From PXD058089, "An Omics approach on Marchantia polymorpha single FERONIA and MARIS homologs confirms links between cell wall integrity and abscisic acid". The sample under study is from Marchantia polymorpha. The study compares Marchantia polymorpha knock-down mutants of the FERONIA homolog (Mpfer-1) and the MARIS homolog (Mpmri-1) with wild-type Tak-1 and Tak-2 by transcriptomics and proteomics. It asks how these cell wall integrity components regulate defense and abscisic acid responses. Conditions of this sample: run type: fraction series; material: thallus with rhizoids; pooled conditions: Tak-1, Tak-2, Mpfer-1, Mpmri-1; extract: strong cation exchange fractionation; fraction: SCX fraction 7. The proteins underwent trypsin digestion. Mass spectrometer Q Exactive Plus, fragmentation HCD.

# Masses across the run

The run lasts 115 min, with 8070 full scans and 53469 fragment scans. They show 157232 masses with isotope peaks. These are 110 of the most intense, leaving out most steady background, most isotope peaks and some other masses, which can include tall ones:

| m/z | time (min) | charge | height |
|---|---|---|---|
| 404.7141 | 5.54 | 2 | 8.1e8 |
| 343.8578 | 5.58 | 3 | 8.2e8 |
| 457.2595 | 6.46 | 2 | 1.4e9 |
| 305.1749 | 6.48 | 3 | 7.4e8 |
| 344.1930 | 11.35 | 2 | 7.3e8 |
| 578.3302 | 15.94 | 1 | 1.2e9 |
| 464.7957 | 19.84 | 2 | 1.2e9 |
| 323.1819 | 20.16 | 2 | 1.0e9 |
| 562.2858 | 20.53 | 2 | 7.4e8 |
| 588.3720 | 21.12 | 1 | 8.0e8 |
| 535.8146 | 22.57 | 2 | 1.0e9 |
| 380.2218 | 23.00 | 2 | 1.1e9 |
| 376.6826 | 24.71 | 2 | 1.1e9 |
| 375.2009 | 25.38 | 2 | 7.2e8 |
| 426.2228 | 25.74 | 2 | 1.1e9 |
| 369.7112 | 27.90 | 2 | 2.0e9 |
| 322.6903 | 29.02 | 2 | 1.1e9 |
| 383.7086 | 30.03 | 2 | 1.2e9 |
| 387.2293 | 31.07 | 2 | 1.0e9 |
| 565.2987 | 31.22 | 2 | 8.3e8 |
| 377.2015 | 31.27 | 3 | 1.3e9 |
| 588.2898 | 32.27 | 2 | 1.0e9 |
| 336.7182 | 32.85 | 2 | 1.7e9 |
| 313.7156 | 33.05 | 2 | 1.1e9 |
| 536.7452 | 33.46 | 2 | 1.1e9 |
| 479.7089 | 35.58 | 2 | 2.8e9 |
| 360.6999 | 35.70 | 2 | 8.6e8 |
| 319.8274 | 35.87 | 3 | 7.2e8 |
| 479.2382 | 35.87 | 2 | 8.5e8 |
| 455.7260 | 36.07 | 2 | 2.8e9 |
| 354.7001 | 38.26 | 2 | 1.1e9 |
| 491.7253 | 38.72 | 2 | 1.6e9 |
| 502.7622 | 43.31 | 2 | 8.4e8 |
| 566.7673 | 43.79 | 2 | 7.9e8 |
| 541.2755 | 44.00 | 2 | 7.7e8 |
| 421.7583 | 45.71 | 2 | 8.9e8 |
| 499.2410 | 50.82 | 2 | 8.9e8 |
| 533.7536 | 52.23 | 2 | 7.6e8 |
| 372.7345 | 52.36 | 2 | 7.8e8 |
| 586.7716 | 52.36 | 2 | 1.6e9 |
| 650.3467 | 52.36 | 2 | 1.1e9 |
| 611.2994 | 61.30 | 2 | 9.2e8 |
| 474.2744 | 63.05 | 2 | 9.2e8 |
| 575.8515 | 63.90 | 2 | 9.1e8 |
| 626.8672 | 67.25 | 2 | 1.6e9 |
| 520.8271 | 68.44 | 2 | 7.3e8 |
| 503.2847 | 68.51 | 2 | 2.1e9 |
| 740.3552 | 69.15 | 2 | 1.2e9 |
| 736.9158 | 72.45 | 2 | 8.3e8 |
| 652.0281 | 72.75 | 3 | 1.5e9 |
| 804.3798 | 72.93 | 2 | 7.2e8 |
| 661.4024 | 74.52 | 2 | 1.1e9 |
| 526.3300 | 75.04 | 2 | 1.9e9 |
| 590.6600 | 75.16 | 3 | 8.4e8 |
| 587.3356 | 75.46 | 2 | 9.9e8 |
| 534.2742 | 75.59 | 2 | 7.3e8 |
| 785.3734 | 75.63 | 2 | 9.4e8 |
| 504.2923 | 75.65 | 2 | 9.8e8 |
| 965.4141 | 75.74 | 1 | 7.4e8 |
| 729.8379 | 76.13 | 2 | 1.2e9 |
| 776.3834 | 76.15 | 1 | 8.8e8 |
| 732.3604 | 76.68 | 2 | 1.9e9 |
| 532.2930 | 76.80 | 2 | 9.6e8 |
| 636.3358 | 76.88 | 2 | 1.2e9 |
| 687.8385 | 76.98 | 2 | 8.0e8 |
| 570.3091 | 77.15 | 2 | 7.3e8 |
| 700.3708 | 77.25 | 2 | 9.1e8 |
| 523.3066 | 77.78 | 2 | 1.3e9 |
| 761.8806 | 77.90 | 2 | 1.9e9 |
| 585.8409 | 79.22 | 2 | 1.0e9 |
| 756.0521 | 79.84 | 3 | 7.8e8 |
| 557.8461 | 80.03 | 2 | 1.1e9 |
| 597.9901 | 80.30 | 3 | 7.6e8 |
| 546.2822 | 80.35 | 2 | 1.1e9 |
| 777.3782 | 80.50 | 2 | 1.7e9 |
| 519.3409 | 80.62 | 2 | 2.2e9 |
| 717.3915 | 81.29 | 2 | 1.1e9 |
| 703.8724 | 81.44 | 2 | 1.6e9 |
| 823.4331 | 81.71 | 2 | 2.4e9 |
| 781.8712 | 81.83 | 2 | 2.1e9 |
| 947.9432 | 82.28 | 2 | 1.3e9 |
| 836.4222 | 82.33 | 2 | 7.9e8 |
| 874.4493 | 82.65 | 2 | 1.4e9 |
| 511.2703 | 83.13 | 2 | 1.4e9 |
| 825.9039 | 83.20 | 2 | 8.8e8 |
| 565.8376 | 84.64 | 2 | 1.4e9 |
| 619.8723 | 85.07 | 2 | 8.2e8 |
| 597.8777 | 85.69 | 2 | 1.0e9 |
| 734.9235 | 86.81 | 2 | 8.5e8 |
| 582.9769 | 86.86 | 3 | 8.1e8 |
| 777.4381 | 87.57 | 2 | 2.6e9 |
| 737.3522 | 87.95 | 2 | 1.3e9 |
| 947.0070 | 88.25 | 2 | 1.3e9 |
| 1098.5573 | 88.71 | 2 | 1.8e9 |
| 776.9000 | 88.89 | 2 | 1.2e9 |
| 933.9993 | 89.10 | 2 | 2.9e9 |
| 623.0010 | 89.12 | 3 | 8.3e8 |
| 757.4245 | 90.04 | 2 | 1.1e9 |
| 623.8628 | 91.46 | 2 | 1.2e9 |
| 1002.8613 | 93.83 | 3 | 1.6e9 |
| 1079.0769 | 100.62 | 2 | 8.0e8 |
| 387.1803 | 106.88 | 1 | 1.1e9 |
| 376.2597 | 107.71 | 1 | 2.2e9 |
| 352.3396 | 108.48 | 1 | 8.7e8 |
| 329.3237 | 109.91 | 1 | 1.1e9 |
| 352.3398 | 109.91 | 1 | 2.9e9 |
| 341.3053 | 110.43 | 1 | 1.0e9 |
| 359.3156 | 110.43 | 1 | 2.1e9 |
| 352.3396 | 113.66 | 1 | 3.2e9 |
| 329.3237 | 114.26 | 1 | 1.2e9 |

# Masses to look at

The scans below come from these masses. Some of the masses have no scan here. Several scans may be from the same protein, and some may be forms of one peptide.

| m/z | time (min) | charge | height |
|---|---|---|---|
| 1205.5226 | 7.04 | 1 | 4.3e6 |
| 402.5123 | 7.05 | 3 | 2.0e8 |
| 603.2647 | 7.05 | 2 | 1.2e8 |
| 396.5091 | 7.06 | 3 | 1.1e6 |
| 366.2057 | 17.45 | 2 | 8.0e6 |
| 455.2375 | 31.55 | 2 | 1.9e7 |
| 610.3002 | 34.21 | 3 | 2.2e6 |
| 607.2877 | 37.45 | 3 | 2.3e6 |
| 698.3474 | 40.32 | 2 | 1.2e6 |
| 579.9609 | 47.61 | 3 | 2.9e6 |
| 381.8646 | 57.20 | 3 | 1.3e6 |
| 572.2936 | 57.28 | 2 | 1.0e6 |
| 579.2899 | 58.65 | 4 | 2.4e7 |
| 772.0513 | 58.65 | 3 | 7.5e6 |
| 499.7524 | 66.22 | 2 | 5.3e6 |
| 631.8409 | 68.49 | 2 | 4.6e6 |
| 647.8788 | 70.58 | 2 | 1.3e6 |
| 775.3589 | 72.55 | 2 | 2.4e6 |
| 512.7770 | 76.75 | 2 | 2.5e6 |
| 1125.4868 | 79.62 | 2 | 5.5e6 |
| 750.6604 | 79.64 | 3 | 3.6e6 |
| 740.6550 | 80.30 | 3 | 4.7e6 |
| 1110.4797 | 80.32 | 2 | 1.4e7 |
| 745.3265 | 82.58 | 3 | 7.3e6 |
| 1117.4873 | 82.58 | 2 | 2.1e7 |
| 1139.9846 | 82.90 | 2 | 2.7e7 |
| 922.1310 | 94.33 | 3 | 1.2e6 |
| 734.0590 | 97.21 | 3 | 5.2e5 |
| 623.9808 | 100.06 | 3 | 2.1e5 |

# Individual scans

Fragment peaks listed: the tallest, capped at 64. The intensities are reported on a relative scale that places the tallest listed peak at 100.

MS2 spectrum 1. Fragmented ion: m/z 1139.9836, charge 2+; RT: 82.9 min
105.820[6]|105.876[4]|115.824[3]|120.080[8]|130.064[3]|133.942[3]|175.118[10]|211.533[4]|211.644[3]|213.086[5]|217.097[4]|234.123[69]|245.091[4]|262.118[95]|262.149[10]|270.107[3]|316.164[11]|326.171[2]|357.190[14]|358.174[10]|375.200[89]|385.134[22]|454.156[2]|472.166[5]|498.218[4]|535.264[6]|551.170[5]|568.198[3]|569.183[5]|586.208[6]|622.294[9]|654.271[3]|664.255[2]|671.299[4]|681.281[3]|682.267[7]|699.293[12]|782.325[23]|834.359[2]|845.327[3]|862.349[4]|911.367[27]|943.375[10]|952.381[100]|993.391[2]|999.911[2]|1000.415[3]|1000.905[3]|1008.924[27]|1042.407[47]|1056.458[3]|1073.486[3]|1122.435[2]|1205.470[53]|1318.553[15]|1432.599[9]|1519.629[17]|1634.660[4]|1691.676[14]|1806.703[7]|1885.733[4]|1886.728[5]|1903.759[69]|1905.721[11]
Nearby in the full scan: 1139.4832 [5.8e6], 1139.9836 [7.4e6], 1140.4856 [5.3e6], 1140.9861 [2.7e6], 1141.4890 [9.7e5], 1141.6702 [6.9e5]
Match: NFLPDGDSNLYMEC(cam)SC(cam)LSR with an M+1 precursor (0.99)
Marked peaks: 175.12 [y1]; 262.15 [y2]; 535.26 [y4]; 622.29 [y5]; 782.33 [y6]; 911.37 [y7]; 1042.41 [y8]; 1205.47 [y9]; 1318.55 [y10]; 1432.60 [y11]; 1519.63 [y12]; 1634.66 [y13]; 1691.68 [y14]; 1806.70 [y15]; 952.38 [y16^2+]; 1008.92 [y17^2+]; 262.12 [b2]; 375.20 [b3]; 1073.49 [b10]; 999.91 [y17-H2O^2+]; 1000.42 [y17-NH3^2+]; 245.09 [b2-NH3]; 357.19 [b3-H2O]; 358.17 [b3-NH3]; 943.38 [b9-NH3]; 1056.46 [b10-NH3]; 234.12 [a2]; 213.09 [int PD]; 270.11 [int PDG]; 326.17 [int LPD]; 385.13 [int PDGD]; 472.17 [int PDGDS]; 586.21 [int PDGDSN]; 120.08 [Imm-F]

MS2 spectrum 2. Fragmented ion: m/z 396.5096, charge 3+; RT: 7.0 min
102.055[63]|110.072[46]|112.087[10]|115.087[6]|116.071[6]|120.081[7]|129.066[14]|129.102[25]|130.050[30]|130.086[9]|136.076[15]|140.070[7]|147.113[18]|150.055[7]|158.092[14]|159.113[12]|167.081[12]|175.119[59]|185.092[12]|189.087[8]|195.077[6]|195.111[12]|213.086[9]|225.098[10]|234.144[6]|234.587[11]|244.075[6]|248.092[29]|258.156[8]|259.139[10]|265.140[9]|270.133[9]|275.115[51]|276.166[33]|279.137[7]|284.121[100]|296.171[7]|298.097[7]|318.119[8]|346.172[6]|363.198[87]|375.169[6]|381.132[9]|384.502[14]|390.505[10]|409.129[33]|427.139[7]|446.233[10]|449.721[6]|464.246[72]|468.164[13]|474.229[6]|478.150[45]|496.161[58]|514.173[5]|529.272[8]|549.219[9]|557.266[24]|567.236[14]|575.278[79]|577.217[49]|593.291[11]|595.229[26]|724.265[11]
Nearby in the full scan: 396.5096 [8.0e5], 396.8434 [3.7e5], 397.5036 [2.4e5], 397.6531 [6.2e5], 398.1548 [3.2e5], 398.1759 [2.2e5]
Match: EC(cam)HS(-h2o)VETSTR (0.50); alternatively EC(cam)HSVE(-h2o)TSTR (0.35); alternatively another sequence or form (0.15)
These differ only in where the modification sits.
Marked peaks for the leading candidate: 175.12 [y1]; 276.17 [y2]; 363.20 [y3]; 464.25 [y4]; 593.29 [y5]; 449.72 [y8^2+]; 427.14 [b3]; 496.16 [b4]; 595.23 [b5]; 724.27 [b6]; 158.09 [y1-NH3]; 258.16 [y2-H2O]; 259.14 [y2-NH3]; 346.17 [y3-NH3]; 446.23 [y4-H2O]; 575.28 [y5-H2O]; 409.13 [b3-H2O]; 478.15 [b4-H2O]; 577.22 [b5-H2O]; 102.06 [a1]; 468.16 [a4]; 567.24 [a5]; 390.51 [p-H2O^3+]; 189.09 [int TS]; 298.10 [int C(cam)H]; 110.07 [Imm-H]; 112.09 [Imm-R-NH3]

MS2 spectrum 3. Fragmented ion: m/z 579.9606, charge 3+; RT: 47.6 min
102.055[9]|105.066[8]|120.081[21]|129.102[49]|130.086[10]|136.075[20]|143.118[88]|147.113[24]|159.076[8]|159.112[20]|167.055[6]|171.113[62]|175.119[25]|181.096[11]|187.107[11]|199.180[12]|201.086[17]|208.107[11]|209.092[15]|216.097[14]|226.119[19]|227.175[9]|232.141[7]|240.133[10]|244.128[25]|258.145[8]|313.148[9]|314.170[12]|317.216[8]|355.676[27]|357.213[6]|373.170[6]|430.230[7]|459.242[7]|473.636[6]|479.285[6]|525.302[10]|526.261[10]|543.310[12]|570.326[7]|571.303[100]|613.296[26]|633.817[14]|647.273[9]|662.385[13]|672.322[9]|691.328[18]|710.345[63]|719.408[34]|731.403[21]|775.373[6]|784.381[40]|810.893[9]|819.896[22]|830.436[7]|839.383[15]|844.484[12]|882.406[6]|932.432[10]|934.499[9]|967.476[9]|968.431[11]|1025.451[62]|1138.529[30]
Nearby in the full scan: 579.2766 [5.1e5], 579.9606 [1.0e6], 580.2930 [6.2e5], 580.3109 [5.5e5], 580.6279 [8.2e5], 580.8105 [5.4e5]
Match: VASVDKLGEEPSTSYR (0.99)
Marked peaks: 175.12 [y1]; 526.26 [y4]; 613.30 [y5]; 710.35 [y6]; 355.68 [y6^2+]; 839.38 [y7]; 968.43 [y8]; 1025.45 [y9]; 1138.53 [y10]; 633.82 [y11^2+]; 691.33 [y12^2+]; 784.38 [y14^2+]; 819.90 [y15^2+]; 171.11 [b2]; 258.15 [b3]; 357.21 [b4]; 775.37 [y14-H2O^2+]; 810.89 [y15-H2O^2+]; 240.13 [b3-H2O]; 143.12 [a2]; 159.08 [int AS]; 159.11 [int SV-CO]; 187.11 [int SV]; 244.13 [int DK]; 373.17 [int ASVD]; 430.23 [int SVDK]; 102.06 [Imm-E]; 136.08 [Imm-Y]
Looks chimeric with: QPSQGPTFGIK (2+, m/z 580.31): 147.11 [y1]; 226.12 [b2]; 313.15 [b3]; 317.22 [y3]; 662.39 [y6]; 719.41 [y7]; 934.50 [y9]

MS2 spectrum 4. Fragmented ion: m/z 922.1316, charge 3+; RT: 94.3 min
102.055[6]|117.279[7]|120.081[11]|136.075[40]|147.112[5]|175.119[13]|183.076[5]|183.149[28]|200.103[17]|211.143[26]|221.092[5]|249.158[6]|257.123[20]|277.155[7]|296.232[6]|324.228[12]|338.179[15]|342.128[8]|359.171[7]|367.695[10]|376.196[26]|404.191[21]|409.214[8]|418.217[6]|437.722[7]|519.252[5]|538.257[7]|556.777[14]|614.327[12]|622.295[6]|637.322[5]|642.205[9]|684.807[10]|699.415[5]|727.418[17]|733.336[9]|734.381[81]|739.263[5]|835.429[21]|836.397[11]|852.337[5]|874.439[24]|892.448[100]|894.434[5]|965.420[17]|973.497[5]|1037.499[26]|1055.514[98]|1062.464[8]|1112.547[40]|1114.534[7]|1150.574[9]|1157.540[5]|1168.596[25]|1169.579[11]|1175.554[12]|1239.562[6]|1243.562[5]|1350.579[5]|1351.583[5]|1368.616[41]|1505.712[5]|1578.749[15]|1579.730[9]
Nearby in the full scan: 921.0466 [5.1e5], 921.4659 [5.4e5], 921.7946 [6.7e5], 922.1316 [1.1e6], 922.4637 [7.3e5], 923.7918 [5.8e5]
Match: EMATAAITALNGIYVMPGC(cam)DQPLAVR with an M+2 precursor (0.55); alternatively another sequence or form (0.45)
Marked peaks: 175.12 [y1]; 1112.55 [y10]; 556.78 [y10^2+]; 622.30 [y11^2+]; 1505.71 [y13]; 973.50 [b10]; 102.06 [a1]; 136.08 [Imm-Y]

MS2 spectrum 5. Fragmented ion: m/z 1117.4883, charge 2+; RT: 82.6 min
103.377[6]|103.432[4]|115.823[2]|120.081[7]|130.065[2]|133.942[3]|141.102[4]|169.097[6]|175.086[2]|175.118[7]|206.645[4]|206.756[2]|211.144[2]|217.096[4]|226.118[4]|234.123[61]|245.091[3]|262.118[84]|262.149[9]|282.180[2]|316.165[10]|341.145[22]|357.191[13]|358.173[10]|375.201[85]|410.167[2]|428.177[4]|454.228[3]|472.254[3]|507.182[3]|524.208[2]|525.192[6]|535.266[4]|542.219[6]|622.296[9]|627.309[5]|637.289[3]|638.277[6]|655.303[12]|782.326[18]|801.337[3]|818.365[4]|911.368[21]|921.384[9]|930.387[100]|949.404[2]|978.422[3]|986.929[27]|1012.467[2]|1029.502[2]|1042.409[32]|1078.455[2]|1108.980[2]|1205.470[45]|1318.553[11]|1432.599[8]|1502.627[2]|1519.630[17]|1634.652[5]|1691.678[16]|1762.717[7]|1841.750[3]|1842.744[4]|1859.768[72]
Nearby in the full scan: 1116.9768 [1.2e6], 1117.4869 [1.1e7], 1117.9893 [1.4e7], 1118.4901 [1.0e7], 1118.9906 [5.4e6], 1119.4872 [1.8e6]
Match: NFLPAGDSNLYMEC(cam)SC(cam)LSR (0.99)
Marked peaks: 175.12 [y1]; 262.15 [y2]; 535.27 [y4]; 622.30 [y5]; 782.33 [y6]; 911.37 [y7]; 1042.41 [y8]; 1205.47 [y9]; 1318.55 [y10]; 1432.60 [y11]; 1519.63 [y12]; 1634.65 [y13]; 1691.68 [y14]; 1762.72 [y15]; 930.39 [y16^2+]; 986.93 [y17^2+]; 262.12 [b2]; 375.20 [b3]; 472.25 [b4]; 1029.50 [b10]; 921.38 [y16-H2O^2+]; 978.42 [y17-NH3^2+]; 245.09 [b2-NH3]; 357.19 [b3-H2O]; 358.17 [b3-NH3]; 1012.47 [b10-NH3]; 234.12 [a2]; 1108.98 [p-NH3^2+]; 141.10 [int PA-CO]; 169.10 [int PA]; 211.14 [int LP]; 226.12 [int PAG]; 282.18 [int LPA]; 341.15 [int PAGD]; 428.18 [int PAGDS]; 542.22 [int PAGDSN]; 120.08 [Imm-F]

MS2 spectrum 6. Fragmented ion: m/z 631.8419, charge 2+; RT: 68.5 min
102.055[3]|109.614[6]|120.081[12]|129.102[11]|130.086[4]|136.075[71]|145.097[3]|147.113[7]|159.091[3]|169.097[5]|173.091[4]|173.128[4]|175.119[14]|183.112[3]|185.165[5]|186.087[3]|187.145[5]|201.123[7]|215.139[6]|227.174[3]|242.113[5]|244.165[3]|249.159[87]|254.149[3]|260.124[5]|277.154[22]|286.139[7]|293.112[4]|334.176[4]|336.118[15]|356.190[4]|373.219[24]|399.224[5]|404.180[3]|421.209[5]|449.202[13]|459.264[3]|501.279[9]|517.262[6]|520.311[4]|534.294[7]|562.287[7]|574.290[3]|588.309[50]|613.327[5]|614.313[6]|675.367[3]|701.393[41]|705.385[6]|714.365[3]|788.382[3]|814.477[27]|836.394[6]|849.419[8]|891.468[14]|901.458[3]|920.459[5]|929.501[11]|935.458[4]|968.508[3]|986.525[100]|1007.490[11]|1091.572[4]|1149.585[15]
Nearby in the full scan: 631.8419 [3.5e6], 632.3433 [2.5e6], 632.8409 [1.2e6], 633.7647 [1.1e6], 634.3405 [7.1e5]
Match: LYGDLLSQPTR (0.99)
Marked peaks: 175.12 [y1]; 373.22 [y3]; 501.28 [y4]; 588.31 [y5]; 701.39 [y6]; 814.48 [y7]; 929.50 [y8]; 986.53 [y9]; 1149.59 [y10]; 277.15 [b2]; 334.18 [b3]; 449.20 [b4]; 562.29 [b5]; 675.37 [b6]; 356.19 [y3-NH3]; 968.51 [y9-H2O]; 249.16 [a2]; 421.21 [a4]; 534.29 [a5]; 173.13 [int LS-CO]; 183.11 [int LS-H2O]; 201.12 [int LS]; 227.17 [int LL]; 286.14 [int GDL]; 336.12 [int YGD]; 399.22 [int GDLL]; 136.08 [Imm-Y]

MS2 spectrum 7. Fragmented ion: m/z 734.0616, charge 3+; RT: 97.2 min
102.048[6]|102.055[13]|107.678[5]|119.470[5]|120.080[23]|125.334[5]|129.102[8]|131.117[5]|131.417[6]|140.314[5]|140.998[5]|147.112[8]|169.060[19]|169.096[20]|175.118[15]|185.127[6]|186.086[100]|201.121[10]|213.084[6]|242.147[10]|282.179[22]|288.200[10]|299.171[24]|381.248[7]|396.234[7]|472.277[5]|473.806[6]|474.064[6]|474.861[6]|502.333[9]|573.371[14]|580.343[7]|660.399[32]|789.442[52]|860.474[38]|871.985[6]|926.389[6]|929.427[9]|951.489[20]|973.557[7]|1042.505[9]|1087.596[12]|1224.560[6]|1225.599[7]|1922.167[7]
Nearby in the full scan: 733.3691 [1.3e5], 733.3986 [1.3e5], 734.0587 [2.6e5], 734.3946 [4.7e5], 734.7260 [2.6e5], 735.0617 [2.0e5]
Match: GQIPALVDDGFNLAESATILR (0.99)
Marked peaks: 175.12 [y1]; 288.20 [y2]; 502.33 [y4]; 573.37 [y5]; 660.40 [y6]; 789.44 [y7]; 860.47 [y8]; 973.56 [y9]; 1087.60 [y10]; 951.49 [y18^2+]; 186.09 [b2]; 299.17 [b3]; 580.34 [b6]; 169.06 [b2-NH3]; 169.10 [int PA]; 185.13 [int AL]; 242.15 [int QI]; 282.18 [int IPA]; 381.25 [int PALV]; 102.06 [Imm-E]; 120.08 [Imm-F]

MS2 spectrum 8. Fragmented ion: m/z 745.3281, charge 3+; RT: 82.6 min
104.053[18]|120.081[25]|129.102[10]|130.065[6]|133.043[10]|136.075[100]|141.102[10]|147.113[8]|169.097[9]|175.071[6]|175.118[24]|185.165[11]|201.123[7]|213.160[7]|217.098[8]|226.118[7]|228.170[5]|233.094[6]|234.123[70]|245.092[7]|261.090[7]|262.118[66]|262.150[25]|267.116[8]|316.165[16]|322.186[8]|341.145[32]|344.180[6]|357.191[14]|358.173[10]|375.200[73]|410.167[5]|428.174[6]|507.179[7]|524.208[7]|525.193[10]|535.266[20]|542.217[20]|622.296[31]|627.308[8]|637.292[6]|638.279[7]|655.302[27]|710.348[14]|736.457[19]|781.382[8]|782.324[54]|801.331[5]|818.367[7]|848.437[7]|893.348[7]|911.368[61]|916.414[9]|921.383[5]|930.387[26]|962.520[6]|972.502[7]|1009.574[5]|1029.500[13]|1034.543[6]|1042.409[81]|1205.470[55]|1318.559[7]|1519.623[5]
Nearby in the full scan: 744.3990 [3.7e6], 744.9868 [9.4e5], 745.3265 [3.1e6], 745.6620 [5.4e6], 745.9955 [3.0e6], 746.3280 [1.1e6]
Same neutral mass as scan 5, at another charge and at about the same time. The peaks in common include that scan's y5, y6, y7, y8, y9, y10, y12 and y16^2+.
Match: NFLPAGDSNLYMEC(cam)SC(cam)LSR (0.99)
Marked peaks: 175.12 [y1]; 262.15 [y2]; 535.27 [y4]; 622.30 [y5]; 782.32 [y6]; 911.37 [y7]; 1042.41 [y8]; 1205.47 [y9]; 1318.56 [y10]; 1519.62 [y12]; 930.39 [y16^2+]; 262.12 [b2]; 375.20 [b3]; 916.41 [b9]; 1029.50 [b10]; 921.38 [y16-H2O^2+]; 245.09 [b2-NH3]; 357.19 [b3-H2O]; 358.17 [b3-NH3]; 234.12 [a2]; 141.10 [int PA-CO]; 169.10 [int PA]; 201.12 [int LS]; 226.12 [int PAG]; 233.09 [int ME-CO]; 261.09 [int ME]; 341.15 [int PAGD]; 428.17 [int PAGDS]; 542.22 [int PAGDSN]; 104.05 [Imm-M]; 120.08 [Imm-F]; 133.04 [Imm-C(cam)]; 136.08 [Imm-Y]

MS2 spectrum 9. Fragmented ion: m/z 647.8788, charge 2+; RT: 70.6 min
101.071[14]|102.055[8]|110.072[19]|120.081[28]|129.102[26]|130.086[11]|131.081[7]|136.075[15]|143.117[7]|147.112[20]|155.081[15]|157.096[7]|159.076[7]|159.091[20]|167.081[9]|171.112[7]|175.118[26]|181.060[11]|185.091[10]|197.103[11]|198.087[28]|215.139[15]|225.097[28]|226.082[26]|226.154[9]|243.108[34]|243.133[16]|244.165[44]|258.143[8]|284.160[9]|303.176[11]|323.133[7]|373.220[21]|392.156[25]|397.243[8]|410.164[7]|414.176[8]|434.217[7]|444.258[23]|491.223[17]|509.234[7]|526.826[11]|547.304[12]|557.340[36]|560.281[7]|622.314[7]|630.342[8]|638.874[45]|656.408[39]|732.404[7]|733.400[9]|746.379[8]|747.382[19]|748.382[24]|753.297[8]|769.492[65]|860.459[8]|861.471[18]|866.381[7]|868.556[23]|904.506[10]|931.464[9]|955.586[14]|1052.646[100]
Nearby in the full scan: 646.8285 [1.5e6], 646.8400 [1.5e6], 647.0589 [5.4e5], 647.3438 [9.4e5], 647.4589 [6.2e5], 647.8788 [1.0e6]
Match: QNPSVLVLAPTR (0.99)
Marked peaks: 175.12 [y1]; 373.22 [y3]; 444.26 [y4]; 557.34 [y5]; 656.41 [y6]; 769.49 [y7]; 868.56 [y8]; 955.59 [y9]; 1052.65 [y10]; 526.83 [y10^2+]; 243.11 [b2]; 225.10 [b2-H2O]; 226.08 [b2-NH3]; 323.13 [b3-NH3]; 410.16 [b4-NH3]; 509.23 [b5-NH3]; 622.31 [b6-NH3]; 101.07 [a1]; 638.87 [p-H2O^2+]; 157.10 [int PS-CO]; 167.08 [int PS-H2O]; 185.09 [int PS]; 284.16 [int PSV]; 397.24 [int PSVL]

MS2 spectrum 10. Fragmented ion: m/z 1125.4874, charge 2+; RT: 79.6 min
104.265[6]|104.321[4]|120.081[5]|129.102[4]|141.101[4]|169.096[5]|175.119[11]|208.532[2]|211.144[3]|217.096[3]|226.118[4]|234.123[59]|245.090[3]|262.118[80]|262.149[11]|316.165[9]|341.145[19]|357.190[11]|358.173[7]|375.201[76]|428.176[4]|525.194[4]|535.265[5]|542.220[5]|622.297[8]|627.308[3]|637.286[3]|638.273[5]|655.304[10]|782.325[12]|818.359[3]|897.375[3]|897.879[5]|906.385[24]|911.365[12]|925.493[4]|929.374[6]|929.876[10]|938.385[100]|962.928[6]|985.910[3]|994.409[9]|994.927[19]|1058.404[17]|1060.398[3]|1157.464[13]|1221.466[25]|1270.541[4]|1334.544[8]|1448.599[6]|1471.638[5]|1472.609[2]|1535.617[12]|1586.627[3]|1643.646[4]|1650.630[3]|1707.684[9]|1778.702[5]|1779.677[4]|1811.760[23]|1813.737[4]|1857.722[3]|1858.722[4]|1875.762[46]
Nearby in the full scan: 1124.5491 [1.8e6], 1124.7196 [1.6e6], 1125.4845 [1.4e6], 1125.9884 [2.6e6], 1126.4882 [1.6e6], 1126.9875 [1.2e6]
Compared with scan 8, this peptide measures about 16.00 Da heavier. Shared peaks include that scan's b2, b3, y1, y2, y4, y5, y6 and y7. Moved by the same mass, divided by the ion's charge: scan 8's y8 to 1058.40, y9 to 1221.47, y10 to 1334.54, y12 to 1535.62, y16^2+ to 938.39.
Match: NFLPAGDSNLYM(ox)EC(cam)SC(cam)LSR (0.99)
Marked peaks: 175.12 [y1]; 262.15 [y2]; 535.27 [y4]; 622.30 [y5]; 782.33 [y6]; 911.37 [y7]; 1058.40 [y8]; 1221.47 [y9]; 1334.54 [y10]; 1448.60 [y11]; 1535.62 [y12]; 1650.63 [y13]; 1707.68 [y14]; 1778.70 [y15]; 938.39 [y16^2+]; 994.93 [y17^2+]; 262.12 [b2]; 375.20 [b3]; 994.41 [y8-CH4SO]; 1157.46 [y9-CH4SO]; 1811.76 [y16-CH4SO]; 906.39 [y16-CH4SO^2+]; 929.37 [y16-H2O^2+]; 929.88 [y16-NH3^2+]; 962.93 [y17-CH4SO^2+]; 985.91 [y17-H2O^2+]; 245.09 [b2-NH3]; 357.19 [b3-H2O]; 358.17 [b3-NH3]; 1857.72 [b16-H2O]; 1858.72 [b16-NH3]; 234.12 [a2]; 141.10 [int PA-CO]; 169.10 [int PA]; 211.14 [int LP]; 226.12 [int PAG]; 341.15 [int PAGD]; 428.18 [int PAGDS]; 542.22 [int PAGDSN]; 120.08 [Imm-F]

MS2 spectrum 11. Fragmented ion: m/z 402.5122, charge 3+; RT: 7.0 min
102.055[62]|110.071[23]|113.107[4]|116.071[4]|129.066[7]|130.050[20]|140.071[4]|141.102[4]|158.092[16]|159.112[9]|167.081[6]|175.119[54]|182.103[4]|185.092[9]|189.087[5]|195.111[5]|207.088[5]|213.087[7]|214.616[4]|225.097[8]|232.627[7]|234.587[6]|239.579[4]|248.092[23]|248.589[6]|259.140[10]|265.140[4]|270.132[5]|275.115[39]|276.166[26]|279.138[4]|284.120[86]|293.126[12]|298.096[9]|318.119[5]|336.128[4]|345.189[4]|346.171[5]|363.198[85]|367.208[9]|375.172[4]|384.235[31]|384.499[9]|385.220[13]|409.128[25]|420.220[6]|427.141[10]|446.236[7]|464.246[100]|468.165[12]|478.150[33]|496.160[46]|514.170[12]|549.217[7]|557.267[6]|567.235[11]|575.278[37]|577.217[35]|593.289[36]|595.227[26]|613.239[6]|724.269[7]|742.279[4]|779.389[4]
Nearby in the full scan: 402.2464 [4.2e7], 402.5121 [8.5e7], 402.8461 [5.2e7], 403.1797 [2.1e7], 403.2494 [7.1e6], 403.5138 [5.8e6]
Match: EC(cam)HSVETSTR (0.99)
Marked peaks: 175.12 [y1]; 276.17 [y2]; 363.20 [y3]; 182.10 [y3^2+]; 464.25 [y4]; 232.63 [y4^2+]; 593.29 [y5]; 779.39 [y7]; 427.14 [b3]; 514.17 [b4]; 613.24 [b5]; 742.28 [b6]; 158.09 [y1-NH3]; 259.14 [y2-NH3]; 345.19 [y3-H2O]; 346.17 [y3-NH3]; 446.24 [y4-H2O]; 575.28 [y5-H2O]; 409.13 [b3-H2O]; 496.16 [b4-H2O]; 595.23 [b5-H2O]; 724.27 [b6-H2O]; 102.06 [a1]; 189.09 [int TS]; 207.09 [int HS-H2O]; 225.10 [int HS]; 298.10 [int C(cam)H]; 110.07 [Imm-H]

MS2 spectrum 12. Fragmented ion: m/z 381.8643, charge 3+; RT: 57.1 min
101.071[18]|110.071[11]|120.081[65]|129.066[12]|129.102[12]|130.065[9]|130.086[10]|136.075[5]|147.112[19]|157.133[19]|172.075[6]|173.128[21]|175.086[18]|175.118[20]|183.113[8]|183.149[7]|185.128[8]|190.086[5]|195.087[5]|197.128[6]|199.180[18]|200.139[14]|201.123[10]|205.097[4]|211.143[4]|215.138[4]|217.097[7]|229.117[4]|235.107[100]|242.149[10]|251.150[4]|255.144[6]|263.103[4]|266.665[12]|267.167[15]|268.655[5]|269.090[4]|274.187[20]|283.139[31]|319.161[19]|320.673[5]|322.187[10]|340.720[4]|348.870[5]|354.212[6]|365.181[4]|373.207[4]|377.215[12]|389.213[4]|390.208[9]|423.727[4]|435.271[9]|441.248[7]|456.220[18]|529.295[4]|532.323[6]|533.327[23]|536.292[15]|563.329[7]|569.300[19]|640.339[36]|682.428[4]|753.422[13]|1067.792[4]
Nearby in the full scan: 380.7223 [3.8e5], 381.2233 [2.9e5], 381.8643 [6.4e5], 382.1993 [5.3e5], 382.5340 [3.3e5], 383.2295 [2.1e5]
Match: DFGALALHGDK (0.99)
Marked peaks: 147.11 [y1]; 319.16 [y3]; 456.22 [y4]; 569.30 [y5]; 640.34 [y6]; 320.67 [y6^2+]; 753.42 [y7]; 377.22 [y7^2+]; 441.25 [y9^2+]; 263.10 [b2]; 129.10 [y1-H2O]; 130.09 [y1-NH3]; 235.11 [a2]; 101.07 [int GA-CO]; 129.07 [int GA]; 157.13 [int AL-CO]; 185.13 [int AL]; 195.09 [int HG]; 205.10 [int FG]; 242.15 [int GAL]; 251.15 [int LH]; 322.19 [int ALH]; 435.27 [int LALH]; 110.07 [Imm-H]; 120.08 [Imm-F]

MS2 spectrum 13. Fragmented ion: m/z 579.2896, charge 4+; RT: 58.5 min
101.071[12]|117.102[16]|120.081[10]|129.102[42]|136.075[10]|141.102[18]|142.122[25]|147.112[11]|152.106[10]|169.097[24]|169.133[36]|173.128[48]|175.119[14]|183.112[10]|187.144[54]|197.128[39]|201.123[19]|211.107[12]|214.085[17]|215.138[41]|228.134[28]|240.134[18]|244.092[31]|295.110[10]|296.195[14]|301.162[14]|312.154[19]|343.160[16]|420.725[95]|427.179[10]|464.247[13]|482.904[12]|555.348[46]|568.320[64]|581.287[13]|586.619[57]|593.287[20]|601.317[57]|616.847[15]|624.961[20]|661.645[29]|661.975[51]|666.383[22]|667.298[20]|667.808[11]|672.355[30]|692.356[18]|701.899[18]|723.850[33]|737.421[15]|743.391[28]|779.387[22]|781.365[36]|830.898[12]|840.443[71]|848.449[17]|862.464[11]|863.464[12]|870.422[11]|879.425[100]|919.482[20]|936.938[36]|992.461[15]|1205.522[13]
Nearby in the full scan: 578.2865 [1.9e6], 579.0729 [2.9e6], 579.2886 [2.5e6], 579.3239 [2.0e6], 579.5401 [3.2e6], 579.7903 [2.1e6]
Relative to scan 11, the neutral mass is about 1108.61 Da heavier. Shared peaks include that scan's y1, y4, y5 and y7.
Match: LTVQDPVDIKEC(cam)HSVETSTR (0.99)
Marked peaks: 175.12 [y1]; 464.25 [y4]; 593.29 [y5]; 692.36 [y6]; 779.39 [y7]; 1205.52 [y10]; 723.85 [y12^2+]; 482.90 [y12^3+]; 781.37 [y13^2+]; 830.90 [y14^2+]; 879.43 [y15^2+]; 586.62 [y15^3+]; 936.94 [y16^2+]; 624.96 [y16^3+]; 215.14 [b2]; 870.42 [y15-H2O^2+]; 992.46 [y17-NH3^2+]; 197.13 [b2-H2O]; 296.20 [b3-H2O]; 187.14 [a2]; 312.15 [int DPV]; 343.16 [int VQD]; 427.18 [int DPVD]; 101.07 [Imm-Q]
Looks chimeric with: KVVEVPKEPEPVAAPAAPVEEK (4+, m/z 579.07): 147.11 [y1]; 555.35 [b5]; 601.32 [y5]; 672.36 [y6]; 743.39 [y7]; 840.44 [y8]

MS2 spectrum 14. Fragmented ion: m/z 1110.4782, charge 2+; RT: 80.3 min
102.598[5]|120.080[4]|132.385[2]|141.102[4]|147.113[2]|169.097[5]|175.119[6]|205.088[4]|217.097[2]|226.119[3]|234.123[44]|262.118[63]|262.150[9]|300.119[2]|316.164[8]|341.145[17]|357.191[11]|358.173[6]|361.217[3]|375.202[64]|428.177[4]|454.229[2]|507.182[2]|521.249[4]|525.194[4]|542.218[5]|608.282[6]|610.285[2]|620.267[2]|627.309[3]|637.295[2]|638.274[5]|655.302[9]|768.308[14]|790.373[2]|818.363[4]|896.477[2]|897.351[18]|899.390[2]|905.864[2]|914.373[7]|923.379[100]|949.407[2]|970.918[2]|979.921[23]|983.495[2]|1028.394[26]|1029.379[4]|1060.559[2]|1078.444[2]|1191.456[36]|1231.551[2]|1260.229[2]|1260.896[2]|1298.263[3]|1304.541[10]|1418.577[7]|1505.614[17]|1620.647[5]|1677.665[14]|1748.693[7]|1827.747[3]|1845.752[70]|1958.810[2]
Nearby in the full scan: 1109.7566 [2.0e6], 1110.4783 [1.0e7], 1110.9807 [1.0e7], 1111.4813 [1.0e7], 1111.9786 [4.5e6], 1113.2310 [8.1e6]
Match: NFLPAGDSNLYMEC(cam)SC(cam)VSR (0.99)
Marked peaks: 175.12 [y1]; 262.15 [y2]; 361.22 [y3]; 521.25 [y4]; 608.28 [y5]; 768.31 [y6]; 897.35 [y7]; 1028.39 [y8]; 1191.46 [y9]; 1304.54 [y10]; 1418.58 [y11]; 1505.61 [y12]; 1620.65 [y13]; 1677.67 [y14]; 1748.69 [y15]; 1845.75 [y16]; 923.38 [y16^2+]; 979.92 [y17^2+]; 262.12 [b2]; 375.20 [b3]; 1958.81 [b17]; 1827.75 [y16-H2O]; 914.37 [y16-H2O^2+]; 970.92 [y17-H2O^2+]; 357.19 [b3-H2O]; 358.17 [b3-NH3]; 899.39 [b9-NH3]; 234.12 [a2]; 141.10 [int PA-CO]; 169.10 [int PA]; 226.12 [int PAG]; 341.15 [int PAGD]; 428.18 [int PAGDS]; 542.22 [int PAGDSN]; 120.08 [Imm-F]

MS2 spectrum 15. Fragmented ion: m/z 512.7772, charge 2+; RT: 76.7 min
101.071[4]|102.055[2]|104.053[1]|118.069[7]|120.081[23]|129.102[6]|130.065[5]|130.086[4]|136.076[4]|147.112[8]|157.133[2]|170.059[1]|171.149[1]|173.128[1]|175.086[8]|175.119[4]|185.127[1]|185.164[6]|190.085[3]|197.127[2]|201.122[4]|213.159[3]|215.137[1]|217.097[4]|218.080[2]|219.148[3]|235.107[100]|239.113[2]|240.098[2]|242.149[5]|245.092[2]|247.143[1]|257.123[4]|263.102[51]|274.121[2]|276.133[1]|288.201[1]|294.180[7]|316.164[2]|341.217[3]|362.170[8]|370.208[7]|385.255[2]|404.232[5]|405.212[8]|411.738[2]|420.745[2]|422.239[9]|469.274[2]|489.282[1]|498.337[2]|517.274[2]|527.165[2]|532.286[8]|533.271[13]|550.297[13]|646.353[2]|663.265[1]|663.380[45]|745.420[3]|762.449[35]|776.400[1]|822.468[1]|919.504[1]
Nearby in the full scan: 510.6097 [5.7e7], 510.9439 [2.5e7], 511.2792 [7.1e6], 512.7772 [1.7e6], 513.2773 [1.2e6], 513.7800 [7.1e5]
Match: DFVLQQFK (0.99)
Marked peaks: 147.11 [y1]; 294.18 [y2]; 422.24 [y3]; 550.30 [y4]; 663.38 [y5]; 762.45 [y6]; 263.10 [b2]; 362.17 [b3]; 129.10 [y1-H2O]; 130.09 [y1-NH3]; 405.21 [y3-NH3]; 532.29 [y4-H2O]; 533.27 [y4-NH3]; 646.35 [y5-NH3]; 745.42 [y6-NH3]; 245.09 [b2-H2O]; 235.11 [a2]; 185.16 [int VL-CO]; 213.16 [int VL]; 219.15 [int FV-CO]; 242.15 [int LQ]; 247.14 [int FV]; 257.12 [int QQ]; 276.13 [int QF]; 341.22 [int VLQ]; 370.21 [int LQQ]; 469.27 [int VLQQ]; 517.27 [int LQQF]; 101.07 [Imm-Q]; 120.08 [Imm-F]

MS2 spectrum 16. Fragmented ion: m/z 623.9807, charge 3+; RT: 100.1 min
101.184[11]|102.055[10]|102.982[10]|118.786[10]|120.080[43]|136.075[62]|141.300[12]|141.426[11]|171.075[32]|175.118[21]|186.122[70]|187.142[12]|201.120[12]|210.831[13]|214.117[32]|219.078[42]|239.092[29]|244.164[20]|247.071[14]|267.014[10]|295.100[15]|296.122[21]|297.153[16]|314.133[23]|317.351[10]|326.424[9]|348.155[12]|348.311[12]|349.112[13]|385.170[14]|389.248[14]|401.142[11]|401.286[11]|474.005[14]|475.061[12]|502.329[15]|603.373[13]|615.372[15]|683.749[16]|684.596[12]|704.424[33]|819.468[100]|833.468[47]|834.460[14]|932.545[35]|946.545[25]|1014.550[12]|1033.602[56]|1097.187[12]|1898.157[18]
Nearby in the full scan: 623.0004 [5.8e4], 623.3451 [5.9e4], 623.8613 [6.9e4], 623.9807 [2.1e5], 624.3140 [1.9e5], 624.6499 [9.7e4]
Match: DMTDALNYLETTLLTR (0.99)
Marked peaks: 175.12 [y1]; 389.25 [y3]; 502.33 [y4]; 603.37 [y5]; 704.42 [y6]; 833.47 [y7]; 946.55 [y8]; 247.07 [b2]; 186.12 [y3-H2O^2+]; 219.08 [a2]; 102.06 [Imm-E]; 136.08 [Imm-Y]

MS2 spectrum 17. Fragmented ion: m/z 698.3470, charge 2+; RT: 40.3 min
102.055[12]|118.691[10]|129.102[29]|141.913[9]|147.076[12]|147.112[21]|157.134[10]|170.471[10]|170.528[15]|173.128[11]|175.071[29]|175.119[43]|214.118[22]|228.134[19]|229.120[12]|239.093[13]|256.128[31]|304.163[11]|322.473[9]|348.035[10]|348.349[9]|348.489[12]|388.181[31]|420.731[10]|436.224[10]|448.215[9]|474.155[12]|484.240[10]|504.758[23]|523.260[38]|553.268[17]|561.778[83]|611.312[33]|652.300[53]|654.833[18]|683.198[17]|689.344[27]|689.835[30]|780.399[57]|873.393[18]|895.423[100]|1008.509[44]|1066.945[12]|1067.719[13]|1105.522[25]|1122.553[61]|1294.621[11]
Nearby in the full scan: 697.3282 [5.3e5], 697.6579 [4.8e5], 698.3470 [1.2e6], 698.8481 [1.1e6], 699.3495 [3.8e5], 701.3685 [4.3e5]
Match: SSVNLDKESFNR (0.99)
Marked peaks: 175.12 [y1]; 436.22 [y3]; 523.26 [y4]; 652.30 [y5]; 780.40 [y6]; 895.42 [y7]; 448.22 [y7^2+]; 1008.51 [y8]; 504.76 [y8^2+]; 1122.55 [y9]; 561.78 [y9^2+]; 611.31 [y10^2+]; 654.83 [y11^2+]; 175.07 [b2]; 388.18 [b4]; 1105.52 [y9-NH3]; 553.27 [y9-NH3^2+]; 256.13 [b3-H2O]; 484.24 [b5-NH3]; 147.08 [a2]; 689.34 [p-H2O^2+]; 689.84 [p-NH3^2+]; 214.12 [int VN]; 228.13 [int NL]; 229.12 [int LD]; 102.06 [Imm-E]

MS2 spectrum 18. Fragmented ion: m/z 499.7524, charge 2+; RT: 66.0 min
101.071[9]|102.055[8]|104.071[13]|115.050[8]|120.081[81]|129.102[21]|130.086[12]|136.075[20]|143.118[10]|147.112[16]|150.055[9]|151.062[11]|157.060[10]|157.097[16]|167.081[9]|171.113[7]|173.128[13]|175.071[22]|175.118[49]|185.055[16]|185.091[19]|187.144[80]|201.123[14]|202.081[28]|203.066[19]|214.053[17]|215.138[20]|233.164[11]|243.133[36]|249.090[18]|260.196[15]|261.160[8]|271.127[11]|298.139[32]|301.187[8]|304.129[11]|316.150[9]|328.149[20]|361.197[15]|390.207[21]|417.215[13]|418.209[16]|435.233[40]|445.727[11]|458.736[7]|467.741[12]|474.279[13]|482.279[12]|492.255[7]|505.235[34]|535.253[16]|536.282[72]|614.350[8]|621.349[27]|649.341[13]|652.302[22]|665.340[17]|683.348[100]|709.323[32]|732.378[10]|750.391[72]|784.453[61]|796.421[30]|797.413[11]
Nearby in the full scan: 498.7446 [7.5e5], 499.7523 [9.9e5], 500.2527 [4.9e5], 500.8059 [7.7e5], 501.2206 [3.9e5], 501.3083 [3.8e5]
Match: DSLFTPYR (0.98)
Marked peaks: 175.12 [y1]; 435.23 [y3]; 536.28 [y4]; 683.35 [y5]; 203.07 [b2]; 316.15 [b3]; 418.21 [y3-NH3]; 665.34 [y5-H2O]; 390.21 [y6-NH3^2+]; 185.06 [b2-H2O]; 298.14 [b3-H2O]; 175.07 [a2]; 120.08 [Imm-F]; 136.08 [Imm-Y]

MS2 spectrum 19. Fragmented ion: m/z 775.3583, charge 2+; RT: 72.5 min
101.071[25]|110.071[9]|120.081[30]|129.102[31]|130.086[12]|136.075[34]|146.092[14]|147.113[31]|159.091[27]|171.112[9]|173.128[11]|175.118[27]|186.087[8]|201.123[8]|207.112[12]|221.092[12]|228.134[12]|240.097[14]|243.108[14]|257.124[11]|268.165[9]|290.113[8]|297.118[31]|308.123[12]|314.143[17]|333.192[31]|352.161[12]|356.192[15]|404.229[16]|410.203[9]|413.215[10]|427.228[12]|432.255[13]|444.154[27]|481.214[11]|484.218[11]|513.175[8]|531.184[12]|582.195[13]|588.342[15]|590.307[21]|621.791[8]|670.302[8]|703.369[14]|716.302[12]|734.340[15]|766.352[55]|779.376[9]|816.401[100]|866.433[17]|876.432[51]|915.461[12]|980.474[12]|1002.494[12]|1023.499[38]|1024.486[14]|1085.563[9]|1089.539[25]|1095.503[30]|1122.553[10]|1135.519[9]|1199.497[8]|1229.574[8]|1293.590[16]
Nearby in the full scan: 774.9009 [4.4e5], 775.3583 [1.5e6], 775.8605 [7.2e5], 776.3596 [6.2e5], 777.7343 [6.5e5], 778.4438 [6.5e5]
Match: QQGM(ox)SSVPEWAWK (0.99)
Marked peaks: 147.11 [y1]; 333.19 [y2]; 404.23 [y3]; 590.31 [y4]; 816.40 [y6]; 915.46 [y7]; 1002.49 [y8]; 1089.54 [y9]; 1293.59 [y11]; 257.12 [b2]; 314.14 [b3]; 129.10 [y1-H2O]; 130.09 [y1-NH3]; 240.10 [b2-NH3]; 297.12 [b3-NH3]; 444.15 [b4-NH3]; 531.18 [b5-NH3]; 716.30 [b7-H2O]; 1199.50 [b11-H2O]; 101.07 [a1]; 766.35 [p-H2O^2+]; 186.09 [int QG]; 484.22 [int PEWA]; 159.09 [Imm-W]

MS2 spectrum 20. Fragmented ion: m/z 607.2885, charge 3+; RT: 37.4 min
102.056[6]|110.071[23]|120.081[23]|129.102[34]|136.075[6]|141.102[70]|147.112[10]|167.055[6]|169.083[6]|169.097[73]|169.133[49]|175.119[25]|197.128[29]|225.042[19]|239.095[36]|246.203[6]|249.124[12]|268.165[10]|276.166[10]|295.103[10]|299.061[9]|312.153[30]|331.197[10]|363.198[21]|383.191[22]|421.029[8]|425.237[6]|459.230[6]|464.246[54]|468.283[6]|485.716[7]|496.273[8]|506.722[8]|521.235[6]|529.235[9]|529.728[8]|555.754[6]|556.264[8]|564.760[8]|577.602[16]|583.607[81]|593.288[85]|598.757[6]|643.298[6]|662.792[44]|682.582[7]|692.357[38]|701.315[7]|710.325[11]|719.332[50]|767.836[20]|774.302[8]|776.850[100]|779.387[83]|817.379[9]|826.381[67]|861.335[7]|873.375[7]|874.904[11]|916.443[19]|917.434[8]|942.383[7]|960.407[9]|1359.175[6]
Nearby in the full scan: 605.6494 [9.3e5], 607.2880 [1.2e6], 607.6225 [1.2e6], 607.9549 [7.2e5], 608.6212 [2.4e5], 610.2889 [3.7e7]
Relative to scan 11, this peptide measures about 614.33 Da heavier. Recurring here: that scan's y1, y2, y3, y4, y5 and y7.
Match: APVDIKEC(triox)HSVETSTR (0.85); alternatively another sequence or form (0.15)
Marked peaks: 175.12 [y1]; 276.17 [y2]; 363.20 [y3]; 464.25 [y4]; 593.29 [y5]; 692.36 [y6]; 779.39 [y7]; 916.44 [y8]; 662.79 [y11^2+]; 719.33 [y12^2+]; 776.85 [y13^2+]; 826.38 [y14^2+]; 874.90 [y15^2+]; 583.61 [y15^3+]; 169.10 [b2]; 268.17 [b3]; 383.19 [b4]; 496.27 [b5]; 521.24 [b9^2+]; 710.33 [y12-H2O^2+]; 767.84 [y13-H2O^2+]; 817.38 [y14-H2O^2+]; 141.10 [a2]; 468.28 [a5]; 169.13 [int PV-CO]; 197.13 [int PV]; 312.15 [int PVD]; 425.24 [int PVDI]; 102.06 [Imm-E]; 110.07 [Imm-H]

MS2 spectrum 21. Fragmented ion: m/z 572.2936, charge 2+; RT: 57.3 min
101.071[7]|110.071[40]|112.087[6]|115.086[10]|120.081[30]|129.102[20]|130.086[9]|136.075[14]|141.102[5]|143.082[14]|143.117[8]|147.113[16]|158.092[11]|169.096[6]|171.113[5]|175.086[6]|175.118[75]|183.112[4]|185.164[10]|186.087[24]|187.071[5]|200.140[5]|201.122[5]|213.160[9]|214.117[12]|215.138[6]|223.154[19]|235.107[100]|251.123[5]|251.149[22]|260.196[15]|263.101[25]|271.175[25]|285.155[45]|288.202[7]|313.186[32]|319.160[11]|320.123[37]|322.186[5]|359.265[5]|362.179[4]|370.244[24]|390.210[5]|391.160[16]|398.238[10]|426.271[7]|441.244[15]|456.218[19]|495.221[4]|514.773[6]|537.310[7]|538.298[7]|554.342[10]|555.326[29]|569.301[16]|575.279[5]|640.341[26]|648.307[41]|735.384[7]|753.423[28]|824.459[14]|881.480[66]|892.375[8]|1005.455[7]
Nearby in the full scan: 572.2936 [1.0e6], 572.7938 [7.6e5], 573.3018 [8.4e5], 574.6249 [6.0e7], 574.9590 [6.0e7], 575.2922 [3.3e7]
The same neutral mass as scan 12, in a different charge state and at about the same time. The peaks in common include that scan's b2, y1, y3, y4, y5, y6, y7 and y9^2+.
Match: DFGALALHGDK (0.99)
Marked peaks: 147.11 [y1]; 319.16 [y3]; 456.22 [y4]; 569.30 [y5]; 285.16 [y5^2+]; 640.34 [y6]; 753.42 [y7]; 824.46 [y8]; 881.48 [y9]; 441.24 [y9^2+]; 514.77 [y10^2+]; 263.10 [b2]; 320.12 [b3]; 391.16 [b4]; 575.28 [b6]; 129.10 [y1-H2O]; 130.09 [y1-NH3]; 235.11 [a2]; 223.15 [int LH-CO]; 251.15 [int LH]; 313.19 [int GALA]; 322.19 [int ALH]; 110.07 [Imm-H]; 120.08 [Imm-F]

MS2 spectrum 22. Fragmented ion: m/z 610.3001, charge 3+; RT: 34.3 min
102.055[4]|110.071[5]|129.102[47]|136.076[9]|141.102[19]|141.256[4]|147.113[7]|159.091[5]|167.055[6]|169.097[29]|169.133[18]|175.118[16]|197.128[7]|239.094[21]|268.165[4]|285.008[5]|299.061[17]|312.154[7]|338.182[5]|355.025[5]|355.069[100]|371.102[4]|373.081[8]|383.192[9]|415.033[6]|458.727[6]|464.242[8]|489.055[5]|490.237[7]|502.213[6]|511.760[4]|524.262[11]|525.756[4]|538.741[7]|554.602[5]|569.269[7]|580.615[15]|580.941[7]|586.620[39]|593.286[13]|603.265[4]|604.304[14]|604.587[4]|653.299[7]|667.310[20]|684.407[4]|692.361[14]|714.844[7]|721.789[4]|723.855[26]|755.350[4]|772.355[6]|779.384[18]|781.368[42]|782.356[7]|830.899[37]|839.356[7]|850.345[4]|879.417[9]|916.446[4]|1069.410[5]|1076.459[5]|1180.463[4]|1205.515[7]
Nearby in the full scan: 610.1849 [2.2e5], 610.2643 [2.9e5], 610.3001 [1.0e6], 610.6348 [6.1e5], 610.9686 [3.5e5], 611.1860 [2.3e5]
Against scan 20, the neutral mass is about 9.03 Da heavier. Shared peaks include that scan's b3, b4, y1, y4, y5, y6, y7 and y8. Shifted by that mass, divided by the ion's charge: that scan's b9^2+ to 525.76, y11^2+ to 667.31, y12^2+ to 723.86, y13^2+ to 781.37, y14^2+ to 830.90.
Match: APVDIKEC(cam)HSVETSTR (0.99)
Marked peaks: 175.12 [y1]; 464.24 [y4]; 593.29 [y5]; 692.36 [y6]; 779.38 [y7]; 916.45 [y8]; 458.73 [y8^2+]; 1076.46 [y9]; 538.74 [y9^2+]; 1205.52 [y10]; 603.27 [y10^2+]; 667.31 [y11^2+]; 723.86 [y12^2+]; 781.37 [y13^2+]; 830.90 [y14^2+]; 879.42 [y15^2+]; 586.62 [y15^3+]; 169.10 [b2]; 268.17 [b3]; 383.19 [b4]; 525.76 [b9^2+]; 569.27 [b10^2+]; 714.84 [y12-H2O^2+]; 772.36 [y13-H2O^2+]; 141.10 [a2]; 604.30 [p-H2O^3+]; 169.13 [int PV-CO]; 197.13 [int PV]; 312.15 [int PVD]; 102.06 [Imm-E]; 110.07 [Imm-H]

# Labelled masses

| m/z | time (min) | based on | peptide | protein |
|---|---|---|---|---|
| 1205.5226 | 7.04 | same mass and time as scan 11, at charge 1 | EC(cam)HSVETSTR | Uncharacterized protein (A0AAF6B0F5) |
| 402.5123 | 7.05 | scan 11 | EC(cam)HSVETSTR | Uncharacterized protein (A0AAF6B0F5) |
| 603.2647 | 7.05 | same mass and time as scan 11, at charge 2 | EC(cam)HSVETSTR | Uncharacterized protein (A0AAF6B0F5) |
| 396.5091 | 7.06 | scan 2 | EC(cam)HS(-h2o)VETSTR (site uncertain) | Uncharacterized protein (A0AAF6B0F5) |
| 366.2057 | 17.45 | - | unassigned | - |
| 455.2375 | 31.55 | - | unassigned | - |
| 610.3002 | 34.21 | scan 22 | APVDIKEC(cam)HSVETSTR | Uncharacterized protein (A0AAF6B0F5) |
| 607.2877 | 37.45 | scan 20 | APVDIKEC(triox)HSVETSTR | Uncharacterized protein (A0AAF6B0F5) |
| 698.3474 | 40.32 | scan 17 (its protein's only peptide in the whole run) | SSVNLDKESFNR | SUZ domain-containing protein (A0A176WKB8) (rests on one peptide) |
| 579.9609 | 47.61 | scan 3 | VASVDKLGEEPSTSYR | RNA helicase (A0A176WJI7) |
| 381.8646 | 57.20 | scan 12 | DFGALALHGDK | RNA helicase (A0A176WJI7) |
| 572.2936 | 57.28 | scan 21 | DFGALALHGDK | RNA helicase (A0A176WJI7) |
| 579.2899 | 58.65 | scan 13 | LTVQDPVDIKEC(cam)HSVETSTR | a variant or close relative of Uncharacterized protein (A0AAF6B0F5) |
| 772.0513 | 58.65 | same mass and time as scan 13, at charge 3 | LTVQDPVDIKEC(cam)HSVETSTR | a variant or close relative of Uncharacterized protein (A0AAF6B0F5) |
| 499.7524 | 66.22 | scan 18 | DSLFTPYR | RNA helicase (A0A176WJI7) |
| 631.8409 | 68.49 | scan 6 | LYGDLLSQPTR | Glutathione transferase (A0A176VI84) |
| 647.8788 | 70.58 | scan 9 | QNPSVLVLAPTR | RNA helicase (A0A176WJI7) |
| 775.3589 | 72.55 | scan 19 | QQGM(ox)SSVPEWAWK | Uncharacterized protein (A0AAF6C012) |
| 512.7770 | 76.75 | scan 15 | DFVLQQFK | RNA helicase (A0A176WJI7) |
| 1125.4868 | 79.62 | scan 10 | NFLPAGDSNLYM(ox)EC(cam)SC(cam)LSR | a variant or close relative of Uncharacterized protein (A0AAF6B0F5) |
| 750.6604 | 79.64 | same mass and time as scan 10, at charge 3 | NFLPAGDSNLYM(ox)EC(cam)SC(cam)LSR | a variant or close relative of Uncharacterized protein (A0AAF6B0F5) |
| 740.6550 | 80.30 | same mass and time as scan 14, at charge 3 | NFLPAGDSNLYMEC(cam)SC(cam)VSR | a variant or close relative of Uncharacterized protein (A0AAF6B0F5) |
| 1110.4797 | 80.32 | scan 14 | NFLPAGDSNLYMEC(cam)SC(cam)VSR | a variant or close relative of Uncharacterized protein (A0AAF6B0F5) |
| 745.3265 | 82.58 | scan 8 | NFLPAGDSNLYMEC(cam)SC(cam)LSR | a variant or close relative of Uncharacterized protein (A0AAF6B0F5) |
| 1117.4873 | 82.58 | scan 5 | NFLPAGDSNLYMEC(cam)SC(cam)LSR | a variant or close relative of Uncharacterized protein (A0AAF6B0F5) |
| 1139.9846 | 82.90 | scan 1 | NFLPDGDSNLYMEC(cam)SC(cam)LSR with an M+1 precursor | Uncharacterized protein (A0AAF6B0F5) |
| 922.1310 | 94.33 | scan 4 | EMATAAITALNGIYVMPGC(cam)DQPLAVR with an M+2 precursor (uncertain) | Uncharacterized protein (A0AAF6C012), if the peptide is right |
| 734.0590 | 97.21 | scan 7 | GQIPALVDDGFNLAESATILR | Glutathione transferase (A0A176VI84) |
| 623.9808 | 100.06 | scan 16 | DMTDALNYLETTLLTR | Glutathione transferase (A0A176VI84) |

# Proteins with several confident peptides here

- Scans 1, 2, 5, 8, 10, 11, 13, 14, 20 and 22: 6 peptides of Uncharacterized protein (Mp_3g13500, A0AAF6B0F5) or of its close relatives.
- Scans 3, 9, 12, 15, 18 and 21: 5 peptides of RNA helicase (AXG93_1200s1790, A0A176WJI7). These scans cover residues 78-93, 178-185, 301-312, 498-508 and 514-521 of its 669 residues.
- Scans 6, 7 and 16: 3 peptides of Glutathione transferase (AXG93_154s1420, A0A176VI84). These scans cover residues 72-82, 119-139 and 206-221 of its 300 residues.